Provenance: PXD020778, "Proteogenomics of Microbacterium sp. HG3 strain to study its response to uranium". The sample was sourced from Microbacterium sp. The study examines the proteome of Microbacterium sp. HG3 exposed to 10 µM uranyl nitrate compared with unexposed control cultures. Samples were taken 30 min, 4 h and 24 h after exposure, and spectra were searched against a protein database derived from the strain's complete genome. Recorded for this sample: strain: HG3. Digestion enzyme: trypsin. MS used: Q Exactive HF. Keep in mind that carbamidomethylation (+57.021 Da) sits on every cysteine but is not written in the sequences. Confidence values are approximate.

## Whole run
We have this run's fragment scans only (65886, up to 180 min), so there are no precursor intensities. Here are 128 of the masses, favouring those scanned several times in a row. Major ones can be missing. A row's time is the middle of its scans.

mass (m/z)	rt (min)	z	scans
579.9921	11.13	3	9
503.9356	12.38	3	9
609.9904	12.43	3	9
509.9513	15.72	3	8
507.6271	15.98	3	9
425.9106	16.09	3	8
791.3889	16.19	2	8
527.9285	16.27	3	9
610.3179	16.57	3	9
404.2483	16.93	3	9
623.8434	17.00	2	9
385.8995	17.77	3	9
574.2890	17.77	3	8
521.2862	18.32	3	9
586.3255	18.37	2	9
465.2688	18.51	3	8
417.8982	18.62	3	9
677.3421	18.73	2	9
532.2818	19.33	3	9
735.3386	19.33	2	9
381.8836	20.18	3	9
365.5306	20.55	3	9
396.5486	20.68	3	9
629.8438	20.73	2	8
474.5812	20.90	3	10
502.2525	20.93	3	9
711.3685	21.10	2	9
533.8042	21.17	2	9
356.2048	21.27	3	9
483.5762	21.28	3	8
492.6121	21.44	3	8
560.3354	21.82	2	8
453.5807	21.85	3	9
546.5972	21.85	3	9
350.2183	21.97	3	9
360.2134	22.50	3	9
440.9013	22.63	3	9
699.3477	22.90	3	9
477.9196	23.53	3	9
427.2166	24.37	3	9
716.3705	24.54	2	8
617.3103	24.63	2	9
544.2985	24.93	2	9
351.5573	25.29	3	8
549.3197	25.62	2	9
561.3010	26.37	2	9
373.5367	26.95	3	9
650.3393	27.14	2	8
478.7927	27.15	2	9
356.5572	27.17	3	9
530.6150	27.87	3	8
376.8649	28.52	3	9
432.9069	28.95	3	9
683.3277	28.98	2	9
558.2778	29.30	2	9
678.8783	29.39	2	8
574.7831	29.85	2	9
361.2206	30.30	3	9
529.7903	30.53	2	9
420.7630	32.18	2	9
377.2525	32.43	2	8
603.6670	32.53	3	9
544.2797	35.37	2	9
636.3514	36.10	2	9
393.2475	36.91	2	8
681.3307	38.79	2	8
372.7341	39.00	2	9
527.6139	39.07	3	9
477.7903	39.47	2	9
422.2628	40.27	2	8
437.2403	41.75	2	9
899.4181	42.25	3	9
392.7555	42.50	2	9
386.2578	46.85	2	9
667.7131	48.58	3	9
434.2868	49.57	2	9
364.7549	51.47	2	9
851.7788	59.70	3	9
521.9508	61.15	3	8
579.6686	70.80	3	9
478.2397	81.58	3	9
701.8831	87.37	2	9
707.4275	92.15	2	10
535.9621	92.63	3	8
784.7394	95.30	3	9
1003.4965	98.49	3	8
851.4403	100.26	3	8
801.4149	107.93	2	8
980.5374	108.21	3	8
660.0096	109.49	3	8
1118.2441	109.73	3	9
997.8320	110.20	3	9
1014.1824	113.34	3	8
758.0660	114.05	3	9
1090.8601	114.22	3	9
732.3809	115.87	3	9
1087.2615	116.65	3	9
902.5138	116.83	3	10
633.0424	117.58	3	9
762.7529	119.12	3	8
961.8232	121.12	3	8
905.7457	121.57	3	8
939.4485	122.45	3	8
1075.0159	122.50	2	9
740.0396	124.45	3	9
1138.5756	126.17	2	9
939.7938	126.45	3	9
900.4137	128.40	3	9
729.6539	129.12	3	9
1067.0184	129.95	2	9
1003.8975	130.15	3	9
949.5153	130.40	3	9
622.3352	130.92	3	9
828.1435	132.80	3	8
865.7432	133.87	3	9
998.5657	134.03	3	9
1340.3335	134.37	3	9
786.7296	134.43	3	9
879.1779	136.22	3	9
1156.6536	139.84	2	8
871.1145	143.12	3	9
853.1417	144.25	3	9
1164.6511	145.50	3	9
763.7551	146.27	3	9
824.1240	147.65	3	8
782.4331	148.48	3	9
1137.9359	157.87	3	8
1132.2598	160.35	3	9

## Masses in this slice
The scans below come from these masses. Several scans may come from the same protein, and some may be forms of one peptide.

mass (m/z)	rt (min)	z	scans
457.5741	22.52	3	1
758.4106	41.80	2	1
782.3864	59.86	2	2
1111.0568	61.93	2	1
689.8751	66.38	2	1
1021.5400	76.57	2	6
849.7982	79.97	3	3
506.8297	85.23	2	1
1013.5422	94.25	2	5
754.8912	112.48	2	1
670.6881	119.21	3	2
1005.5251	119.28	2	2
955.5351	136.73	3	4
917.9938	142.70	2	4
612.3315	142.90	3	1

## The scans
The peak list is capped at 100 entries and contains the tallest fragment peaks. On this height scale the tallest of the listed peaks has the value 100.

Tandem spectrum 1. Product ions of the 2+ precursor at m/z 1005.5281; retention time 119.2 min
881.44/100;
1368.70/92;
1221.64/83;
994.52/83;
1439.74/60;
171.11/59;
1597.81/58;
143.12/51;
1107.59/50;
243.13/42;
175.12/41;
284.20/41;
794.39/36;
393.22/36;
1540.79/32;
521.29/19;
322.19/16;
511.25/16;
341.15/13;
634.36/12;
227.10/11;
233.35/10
Matched peaks: {"175.12": "y1", "322.19": "y2", "393.22": "y3", "521.29": "y4", "634.36": "y5", "794.39": "y6", "881.44": "y7", "994.52": "y8", "1107.59": "y9", "1221.64": "y10", "1368.70": "y11", "1439.74": "y12", "1540.79": "y13", "1597.81": "y14", "171.11": "b2", "284.20": "b3", "143.12": "a2", "243.13": "internal LE"}
Best candidate: AVLEGTAFNLLSCIQAFR
Reliability: high
Lower-ranked matches: none
From: Xylulokinase (xylB, A0ACD4B4R0, Microbacterium maritypicum)

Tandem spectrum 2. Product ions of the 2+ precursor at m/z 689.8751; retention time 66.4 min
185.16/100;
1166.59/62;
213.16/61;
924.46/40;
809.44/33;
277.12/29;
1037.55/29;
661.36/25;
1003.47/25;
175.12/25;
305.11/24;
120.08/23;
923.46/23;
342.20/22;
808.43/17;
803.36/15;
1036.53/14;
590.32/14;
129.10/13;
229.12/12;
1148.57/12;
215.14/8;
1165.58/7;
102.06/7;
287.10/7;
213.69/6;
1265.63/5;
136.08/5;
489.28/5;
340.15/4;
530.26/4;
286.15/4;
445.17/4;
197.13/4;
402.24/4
Matched peaks: {"175.12": "y1", "809.44": "y7", "924.46": "y8", "1037.55": "y9", "1166.59": "y10", "213.16": "b2", "342.20": "b3", "1148.57": "y10-H2O", "185.16": "a2", "229.12": "internal LD", "102.06": "immonium E"}
Best candidate: VLELDLAQNAHR
Reliability: fairly high
Lower-ranked matches: none
From: a variant or close relative of ABC-F family ATP-binding cassette domain-containing protein (PWF71_11235, A0AAJ5SI41, Microbacterium maritypicum)
Probably co-isolated: IVELDFATSVQR (2+), giving y3 402.24, y4 489.28, y5 590.32, y6 661.36, y7 808.43, y8 923.46, y10 1165.58

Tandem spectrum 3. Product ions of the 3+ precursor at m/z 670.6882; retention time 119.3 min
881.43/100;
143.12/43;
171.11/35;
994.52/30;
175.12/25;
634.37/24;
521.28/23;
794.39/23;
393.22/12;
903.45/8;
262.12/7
The same neutral mass as scan 1, in a different charge state and at about the same time. The peaks in common include scan 1's b2, y1, y3, y4, y5, y6, y7 and y8.
Matched peaks: {"175.12": "y1", "393.22": "y3", "521.28": "y4", "634.37": "y5", "794.39": "y6", "881.43": "y7", "994.52": "y8", "171.11": "b2", "903.45": "b9", "143.12": "a2", "262.12": "internal FN"}
Best candidate: AVLEGTAFNLLSCIQAFR
Reliability: high
Lower-ranked matches: none
From: Xylulokinase (xylB, A0ACD4B4R0, Microbacterium maritypicum)

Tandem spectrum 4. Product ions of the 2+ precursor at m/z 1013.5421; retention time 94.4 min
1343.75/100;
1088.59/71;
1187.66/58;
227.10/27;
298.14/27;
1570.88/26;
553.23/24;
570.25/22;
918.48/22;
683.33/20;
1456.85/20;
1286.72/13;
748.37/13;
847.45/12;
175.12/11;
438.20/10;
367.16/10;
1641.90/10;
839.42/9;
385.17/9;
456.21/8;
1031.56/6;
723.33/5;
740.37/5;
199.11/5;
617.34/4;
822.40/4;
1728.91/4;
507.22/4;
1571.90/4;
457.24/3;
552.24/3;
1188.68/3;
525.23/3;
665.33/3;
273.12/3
Matched peaks: {"175.12": "y1", "617.34": "y6", "748.37": "y7", "847.45": "y8", "918.48": "y9", "1031.56": "y10", "1088.59": "y11", "1187.66": "y12", "1286.72": "y13", "1343.75": "y14", "1456.85": "y15", "1570.88": "y16", "1641.90": "y17", "1728.91": "y18", "227.10": "b2", "298.14": "b3", "385.17": "b4", "456.21": "b5", "570.25": "b6", "683.33": "b7", "740.37": "b8", "839.42": "b9", "367.16": "b4-H2O", "438.20": "b5-H2O", "552.24": "b6-H2O", "553.23": "b6-NH3", "665.33": "b7-H2O", "723.33": "b8-NH3", "822.40": "b9-NH3", "199.11": "a2", "273.12": "internal SAN"}
Best candidate: PEASANIGVVGLAVMGSNLAR
Reliability: high
Lower-ranked matches: none
From: 6-phosphogluconate dehydrogenase, decarboxylating (gndA, A0AAJ5VDA5, Microbacterium maritypicum)

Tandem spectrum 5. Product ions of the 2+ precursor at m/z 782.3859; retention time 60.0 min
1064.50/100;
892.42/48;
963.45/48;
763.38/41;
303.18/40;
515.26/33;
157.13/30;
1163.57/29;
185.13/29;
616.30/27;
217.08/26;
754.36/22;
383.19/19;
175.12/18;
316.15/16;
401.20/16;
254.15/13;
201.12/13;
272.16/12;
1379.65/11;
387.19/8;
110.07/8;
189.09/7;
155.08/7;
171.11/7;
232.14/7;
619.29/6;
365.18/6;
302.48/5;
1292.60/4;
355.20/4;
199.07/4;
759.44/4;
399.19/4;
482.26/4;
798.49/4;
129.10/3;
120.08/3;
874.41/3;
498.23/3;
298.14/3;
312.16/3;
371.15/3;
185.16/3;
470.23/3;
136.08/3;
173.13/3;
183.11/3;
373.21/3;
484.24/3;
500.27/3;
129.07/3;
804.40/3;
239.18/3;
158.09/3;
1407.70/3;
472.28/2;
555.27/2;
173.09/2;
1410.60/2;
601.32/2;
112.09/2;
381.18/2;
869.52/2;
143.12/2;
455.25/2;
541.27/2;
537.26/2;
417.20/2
Matched peaks: {"175.12": "y1", "232.14": "y2", "303.18": "y3", "515.26": "y5", "616.30": "y6", "763.38": "y7", "892.42": "y8", "963.45": "y9", "1064.50": "y10", "1163.57": "y11", "1292.60": "y12", "1379.65": "y13", "185.13": "b2", "272.16": "b3", "401.20": "b4", "500.27": "b5", "601.32": "b6", "158.09": "y1-NH3", "498.23": "y5-NH3", "874.41": "y8-H2O", "254.15": "b3-H2O", "383.19": "b4-H2O", "482.26": "b5-H2O", "157.13": "a2", "373.21": "a4", "472.28": "a5", "129.07": "internal AG", "155.08": "internal TA-H2O", "173.09": "internal TA", "173.13": "internal LS-CO", "183.11": "internal LS-H2O", "189.09": "internal SE-CO", "199.07": "internal SE-H2O", "201.12": "internal LS", "217.08": "internal SE", "298.14": "internal SEV-H2O", "316.15": "internal SEV", "417.20": "internal SEVT", "112.09": "immonium R-NH3", "120.08": "immonium F"}
Best candidate: ALSEVTAEFTPDAGR
Reliability: high
Lower-ranked matches: none
From: Xylulokinase (xylB, A0ACD4B4R0, Microbacterium maritypicum)

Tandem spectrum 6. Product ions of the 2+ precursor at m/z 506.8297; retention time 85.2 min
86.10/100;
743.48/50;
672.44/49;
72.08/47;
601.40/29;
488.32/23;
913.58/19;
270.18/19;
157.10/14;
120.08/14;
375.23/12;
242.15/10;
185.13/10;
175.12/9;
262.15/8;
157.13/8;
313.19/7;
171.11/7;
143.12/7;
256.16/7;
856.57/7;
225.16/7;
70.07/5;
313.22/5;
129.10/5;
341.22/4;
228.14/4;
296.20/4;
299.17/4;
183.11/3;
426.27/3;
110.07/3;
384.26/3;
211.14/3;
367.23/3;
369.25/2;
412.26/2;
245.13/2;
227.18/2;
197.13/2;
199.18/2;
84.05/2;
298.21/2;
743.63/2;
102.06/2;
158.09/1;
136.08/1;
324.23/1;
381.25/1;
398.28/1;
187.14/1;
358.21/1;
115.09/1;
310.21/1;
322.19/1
Matched peaks: {"175.12": "y1", "262.15": "y2", "375.23": "y3", "488.32": "y4", "601.40": "y5", "672.44": "y6", "743.48": "y7", "856.57": "y8", "913.58": "y9", "157.10": "b2", "270.18": "b3", "341.22": "b4", "412.26": "b5", "158.09": "y1-NH3", "245.13": "y2-NH3", "358.21": "y3-NH3", "129.10": "a2", "313.22": "a4", "384.26": "a5", "143.12": "internal GL-CO", "157.13": "internal LA-CO", "171.11": "internal GL", "185.13": "internal LA", "199.18": "internal LL-CO", "227.18": "internal LL", "242.15": "internal GLA", "256.16": "internal LAA", "298.21": "internal ALL", "313.19": "internal GLAA", "369.25": "internal LAAL", "72.08": "immonium V", "86.10": "immonium L/I"}
Best candidate: VGLAALLLSR
Reliability: high
Lower-ranked matches: none
From: ABC-F family ATP-binding cassette domain-containing protein (PWF71_11235, A0AAJ5SI41, Microbacterium maritypicum)

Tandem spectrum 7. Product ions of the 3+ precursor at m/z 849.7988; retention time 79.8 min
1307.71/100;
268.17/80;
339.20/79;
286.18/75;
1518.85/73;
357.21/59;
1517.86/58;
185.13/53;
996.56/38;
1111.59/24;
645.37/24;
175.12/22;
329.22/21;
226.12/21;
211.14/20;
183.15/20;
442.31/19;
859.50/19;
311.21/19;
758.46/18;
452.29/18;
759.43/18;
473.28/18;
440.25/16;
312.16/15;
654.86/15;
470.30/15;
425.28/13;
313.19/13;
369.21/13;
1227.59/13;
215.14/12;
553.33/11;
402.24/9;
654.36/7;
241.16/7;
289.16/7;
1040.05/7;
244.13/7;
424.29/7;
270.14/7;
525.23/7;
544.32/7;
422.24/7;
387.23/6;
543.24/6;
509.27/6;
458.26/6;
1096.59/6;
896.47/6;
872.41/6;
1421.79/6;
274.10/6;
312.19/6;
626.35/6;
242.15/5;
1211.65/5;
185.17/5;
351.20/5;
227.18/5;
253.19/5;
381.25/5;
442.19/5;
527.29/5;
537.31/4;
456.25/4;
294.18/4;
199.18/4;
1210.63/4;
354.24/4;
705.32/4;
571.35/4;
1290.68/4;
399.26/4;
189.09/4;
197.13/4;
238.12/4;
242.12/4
Matched peaks: {"175.12": "y1", "289.16": "y2", "402.24": "y3", "473.28": "y4", "544.32": "y5", "645.37": "y6", "758.46": "y7", "859.50": "y8", "996.56": "y9", "1111.59": "y10", "1307.71": "y12", "654.36": "y12(2+)", "1517.86": "y14", "759.43": "y14(2+)", "185.13": "b2", "286.18": "b3", "357.21": "b4", "470.30": "b5", "571.35": "b6", "527.29": "y5-NH3", "1290.68": "y12-NH3", "268.17": "b3-H2O", "339.20": "b4-H2O", "452.29": "b5-H2O", "553.33": "b6-H2O", "329.22": "a4", "442.31": "a5", "183.15": "internal PL-CO", "189.09": "internal TS", "197.13": "internal PV", "211.14": "internal PL", "215.14": "internal IT", "226.12": "internal ATA-H2O", "244.13": "internal ATA", "274.10": "internal DGT", "294.18": "internal TPL-H2O", "312.16": "internal PVD", "312.19": "internal TPL", "369.21": "internal GTPL", "387.23": "internal TAIT"}
Best candidate: LATAITSVDGTPLPVDHTLTAALNR
Reliability: high
Lower-ranked matches: none

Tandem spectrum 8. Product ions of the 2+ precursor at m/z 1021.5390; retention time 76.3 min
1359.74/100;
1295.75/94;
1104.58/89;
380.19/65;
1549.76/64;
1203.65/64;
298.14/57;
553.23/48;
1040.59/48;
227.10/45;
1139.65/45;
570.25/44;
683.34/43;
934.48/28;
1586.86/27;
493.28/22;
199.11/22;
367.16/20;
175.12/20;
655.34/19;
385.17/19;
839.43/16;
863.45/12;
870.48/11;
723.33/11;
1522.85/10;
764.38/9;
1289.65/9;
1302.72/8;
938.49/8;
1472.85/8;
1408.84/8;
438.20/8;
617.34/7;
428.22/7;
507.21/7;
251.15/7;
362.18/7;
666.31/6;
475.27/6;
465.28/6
Compared with scan 4, this peptide measures about 15.99 Da heavier. The peaks in common include scan 4's b2, b3, b4, b6, b7, b9, y1 and y6. Shifted by that mass: scan 4's y7 to 764.38, y8 to 863.45, y9 to 934.48, y11 to 1104.58, y12 to 1203.65.
Matched peaks: {"175.12": "y1", "617.34": "y6", "764.38": "y7", "863.45": "y8", "934.48": "y9", "1104.58": "y11", "1203.65": "y12", "1302.72": "y13", "1359.74": "y14", "1472.85": "y15", "1586.86": "y16", "227.10": "b2", "298.14": "b3", "385.17": "b4", "570.25": "b6", "683.34": "b7", "839.43": "b9", "938.49": "b10", "870.48": "y9-CH4SO", "1040.59": "y11-CH4SO", "1139.65": "y12-CH4SO", "1295.75": "y14-CH4SO", "1408.84": "y15-CH4SO", "367.16": "b4-H2O", "438.20": "b5-H2O", "553.23": "b6-NH3", "666.31": "b7-NH3", "723.33": "b8-NH3", "199.11": "a2", "655.34": "a7"}
Best candidate: PEASANIGVVGLAVM(ox)GSNLAR
Reliability: high
Lower-ranked matches: none
From: 6-phosphogluconate dehydrogenase, decarboxylating (gndA, A0AAJ5VDA5, Microbacterium maritypicum)

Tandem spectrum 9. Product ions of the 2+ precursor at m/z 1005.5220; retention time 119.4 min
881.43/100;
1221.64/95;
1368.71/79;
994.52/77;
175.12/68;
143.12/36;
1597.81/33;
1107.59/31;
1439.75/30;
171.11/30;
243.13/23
Same precursor as scan 1 and at about the same time. The peaks in common include scan 1's y1, y7, y8, y9, y10, y11, y12 and y14.
Matched peaks: {"175.12": "y1", "881.43": "y7", "994.52": "y8", "1107.59": "y9", "1221.64": "y10", "1368.71": "y11", "1439.75": "y12", "1597.81": "y14", "171.11": "b2", "143.12": "a2", "243.13": "internal LE"}
Best candidate: AVLEGTAFNLLSCIQAFR
Reliability: fairly high
Lower-ranked matches: none
From: Xylulokinase (xylB, A0ACD4B4R0, Microbacterium maritypicum)

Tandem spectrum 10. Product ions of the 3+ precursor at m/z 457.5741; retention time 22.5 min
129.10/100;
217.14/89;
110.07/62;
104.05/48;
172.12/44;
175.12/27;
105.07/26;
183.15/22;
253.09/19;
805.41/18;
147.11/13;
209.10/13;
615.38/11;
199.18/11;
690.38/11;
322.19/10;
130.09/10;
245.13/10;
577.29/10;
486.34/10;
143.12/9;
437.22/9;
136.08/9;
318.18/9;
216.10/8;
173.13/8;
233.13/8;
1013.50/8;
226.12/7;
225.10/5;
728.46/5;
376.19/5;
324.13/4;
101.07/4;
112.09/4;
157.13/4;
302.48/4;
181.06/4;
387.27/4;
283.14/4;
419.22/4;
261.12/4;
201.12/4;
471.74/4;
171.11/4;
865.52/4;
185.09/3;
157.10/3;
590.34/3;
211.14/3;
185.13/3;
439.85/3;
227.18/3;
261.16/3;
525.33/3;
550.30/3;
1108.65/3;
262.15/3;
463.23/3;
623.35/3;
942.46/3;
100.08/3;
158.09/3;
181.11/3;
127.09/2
Matched peaks: {"147.11": "y1", "261.16": "y2", "318.18": "y3", "419.22": "y4", "577.29": "y6", "690.38": "y7", "805.41": "y8", "942.46": "y9", "471.74": "y9(2+)", "1013.50": "y10", "245.13": "b2", "129.10": "y1-H2O", "130.09": "y1-NH3", "217.14": "a2", "322.19": "internal IAH", "324.13": "internal AHD", "437.22": "internal IAHD", "104.05": "immonium M", "110.07": "immonium H"}
Best candidate: MIIAHDLGTTGNK
Reliability: high
Lower-ranked matches: none
From: Xylulokinase (xylB, A0ACD4B4R0, Microbacterium maritypicum)

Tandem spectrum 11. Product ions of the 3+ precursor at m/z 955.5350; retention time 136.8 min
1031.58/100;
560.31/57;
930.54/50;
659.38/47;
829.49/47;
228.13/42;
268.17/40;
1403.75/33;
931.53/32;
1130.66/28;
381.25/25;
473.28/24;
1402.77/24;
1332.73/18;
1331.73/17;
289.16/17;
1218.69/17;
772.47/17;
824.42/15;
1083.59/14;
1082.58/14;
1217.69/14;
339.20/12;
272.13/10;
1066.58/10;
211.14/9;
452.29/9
Matched peaks: {"289.16": "y2", "473.28": "y4", "560.31": "y5", "659.38": "y6", "772.47": "y7", "829.49": "y8", "930.54": "y9", "1031.58": "y10", "1130.66": "y11", "1217.69": "y12", "1331.73": "y13", "1402.77": "y14", "228.13": "b2", "1082.58": "b12", "272.13": "y2-NH3", "824.42": "b9-NH3", "1332.73": "b15-NH3", "211.14": "internal PL", "268.17": "internal PLG", "339.20": "internal LGAP", "381.25": "internal PLGL", "452.29": "internal PLGLA", "1083.59": "b12 13C", "1218.69": "y12 13C"}
Best candidate: LNVGDTAVALGAPLGLANSVTTGIVSALNR
Reliability: fairly high
Lower-ranked matches: none
From: PDZ domain-containing protein (F6W70_05680, A0AAD3ZZU9, Microbacterium maritypicum)

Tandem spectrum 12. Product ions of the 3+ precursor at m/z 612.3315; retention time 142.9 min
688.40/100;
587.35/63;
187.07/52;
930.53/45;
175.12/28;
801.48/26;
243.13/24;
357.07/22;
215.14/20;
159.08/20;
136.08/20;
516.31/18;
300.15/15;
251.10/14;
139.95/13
Matched peaks: {"175.12": "y1", "516.31": "y4", "587.35": "y5", "688.40": "y6", "801.48": "y7", "930.53": "y8", "187.07": "b2", "300.15": "b3", "159.08": "a2", "215.14": "internal IT", "243.13": "internal EL", "251.10": "internal SY", "136.08": "immonium Y"}
Best candidate: GELESYLIEITAEVLR
Reliability: high
Lower-ranked matches: none
From: 6-phosphogluconate dehydrogenase, decarboxylating (gndA, A0AAJ5VDA5, Microbacterium maritypicum)

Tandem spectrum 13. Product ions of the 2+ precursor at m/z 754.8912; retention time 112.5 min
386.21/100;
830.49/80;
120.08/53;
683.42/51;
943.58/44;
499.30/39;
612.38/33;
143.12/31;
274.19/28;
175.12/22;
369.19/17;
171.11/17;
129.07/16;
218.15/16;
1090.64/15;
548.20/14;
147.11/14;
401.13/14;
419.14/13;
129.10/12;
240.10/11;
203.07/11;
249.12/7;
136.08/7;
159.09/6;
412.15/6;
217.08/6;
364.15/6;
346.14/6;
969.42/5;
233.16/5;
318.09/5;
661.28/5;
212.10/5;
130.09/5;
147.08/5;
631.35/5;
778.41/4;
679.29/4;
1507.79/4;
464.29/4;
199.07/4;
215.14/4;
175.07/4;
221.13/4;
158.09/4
Matched peaks: {"175.12": "y1", "386.21": "y4", "499.30": "y5", "612.38": "y6", "683.42": "y7", "830.49": "y8", "943.58": "y9", "1090.64": "y10", "203.07": "b2", "318.09": "b3", "419.14": "b4", "679.29": "b6", "158.09": "y1-NH3", "369.19": "y4-NH3", "401.13": "b4-H2O", "548.20": "b5-H2O", "661.28": "b6-H2O", "175.07": "a2", "199.07": "internal DT-H2O", "212.10": "internal PGG", "217.08": "internal DT", "221.13": "internal TF-CO", "249.12": "internal TF", "346.14": "internal DTF-H2O", "364.15": "internal DTF", "120.08": "immonium F"}
Best candidate: SDDTFLFALIPGGR
Reliability: high
Lower-ranked matches: none

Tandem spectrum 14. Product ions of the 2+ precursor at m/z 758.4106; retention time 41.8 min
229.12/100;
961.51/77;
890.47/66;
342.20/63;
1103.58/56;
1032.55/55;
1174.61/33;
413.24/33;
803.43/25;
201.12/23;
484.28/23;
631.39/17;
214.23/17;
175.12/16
Matched peaks: {"631.39": "y6", "803.43": "y8", "890.47": "y9", "961.51": "y10", "1032.55": "y11", "1103.58": "y12", "1174.61": "y13", "229.12": "b2", "342.20": "b3", "413.24": "b4", "484.28": "b5", "201.12": "a2"}
Best candidate: DLLAAAASGDASAVRK
Reliability: high
Lower-ranked matches: none

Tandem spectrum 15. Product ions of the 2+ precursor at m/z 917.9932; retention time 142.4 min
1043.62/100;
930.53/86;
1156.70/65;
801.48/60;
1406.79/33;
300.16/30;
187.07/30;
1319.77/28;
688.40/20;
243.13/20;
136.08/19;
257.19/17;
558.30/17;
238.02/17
The same neutral mass as scan 12, in a different charge state and at about the same time. Recurring here: that scan's b2, b3, y6, y7 and y8.
Matched peaks: {"688.40": "y6", "801.48": "y7", "930.53": "y8", "1043.62": "y9", "1156.70": "y10", "1319.77": "y11", "1406.79": "y12", "187.07": "b2", "300.16": "b3", "243.13": "internal EL", "136.08": "immonium Y"}
Best candidate: GELESYLIEITAEVLR
Reliability: high
Lower-ranked matches: none
From: 6-phosphogluconate dehydrogenase, decarboxylating (gndA, A0AAJ5VDA5, Microbacterium maritypicum)

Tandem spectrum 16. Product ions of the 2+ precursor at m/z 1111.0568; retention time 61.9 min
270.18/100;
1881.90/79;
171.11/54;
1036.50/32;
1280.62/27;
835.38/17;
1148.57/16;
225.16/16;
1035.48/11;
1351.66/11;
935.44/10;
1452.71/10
Matched peaks: {"835.38": "y7", "1035.48": "y9", "1148.57": "y10", "171.11": "b2", "270.18": "b3"}
Best candidate: GLVAPGSSTTAMLTVQNETESK
Reliability: low
Lower-ranked matches: none

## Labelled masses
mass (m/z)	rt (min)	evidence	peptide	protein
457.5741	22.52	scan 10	MIIAHDLGTTGNK	xylB
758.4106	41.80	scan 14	DLLAAAASGDASAVRK	-
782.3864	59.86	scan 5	ALSEVTAEFTPDAGR	xylB
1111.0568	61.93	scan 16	GLVAPGSSTTAMLTVQNETESK (uncertain)	-
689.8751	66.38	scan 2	VLELDLAQNAHR	a variant or close relative of ABC-F family ATP-binding cassette domain-containing protein (A0AAJ5SI41)
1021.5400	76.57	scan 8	PEASANIGVVGLAVM(ox)GSNLAR	gndA
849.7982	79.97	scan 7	LATAITSVDGTPLPVDHTLTAALNR	-
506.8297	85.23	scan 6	VGLAALLLSR	ABC-F family ATP-binding cassette domain-containing protein (A0AAJ5SI41)
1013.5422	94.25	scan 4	PEASANIGVVGLAVMGSNLAR	gndA
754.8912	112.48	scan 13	SDDTFLFALIPGGR	-
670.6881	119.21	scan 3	AVLEGTAFNLLSCIQAFR	xylB
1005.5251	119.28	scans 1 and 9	AVLEGTAFNLLSCIQAFR	xylB
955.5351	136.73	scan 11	LNVGDTAVALGAPLGLANSVTTGIVSALNR	PDZ domain-containing protein (A0AAD3ZZU9)
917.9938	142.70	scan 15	GELESYLIEITAEVLR	gndA
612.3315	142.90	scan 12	GELESYLIEITAEVLR	gndA

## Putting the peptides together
- Scans 1, 3, 5, 9 and 10: 3 peptides of Xylulokinase (xylB, A0ACD4B4R0, Microbacterium maritypicum). These scans cover residues 1-13, 373-390 and 455-469 of its 496 residues.
- Scans 2 and 6: 2 peptides of ABC-F family ATP-binding cassette domain-containing protein (PWF71_11235, A0AAJ5SI41, Microbacterium maritypicum) or of its close relatives.
- Scans 4, 8, 12 and 15: 2 peptides of 6-phosphogluconate dehydrogenase, decarboxylating (gndA, A0AAJ5VDA5, Microbacterium maritypicum). These scans cover residues 2-22 and 227-242 of its 482 residues.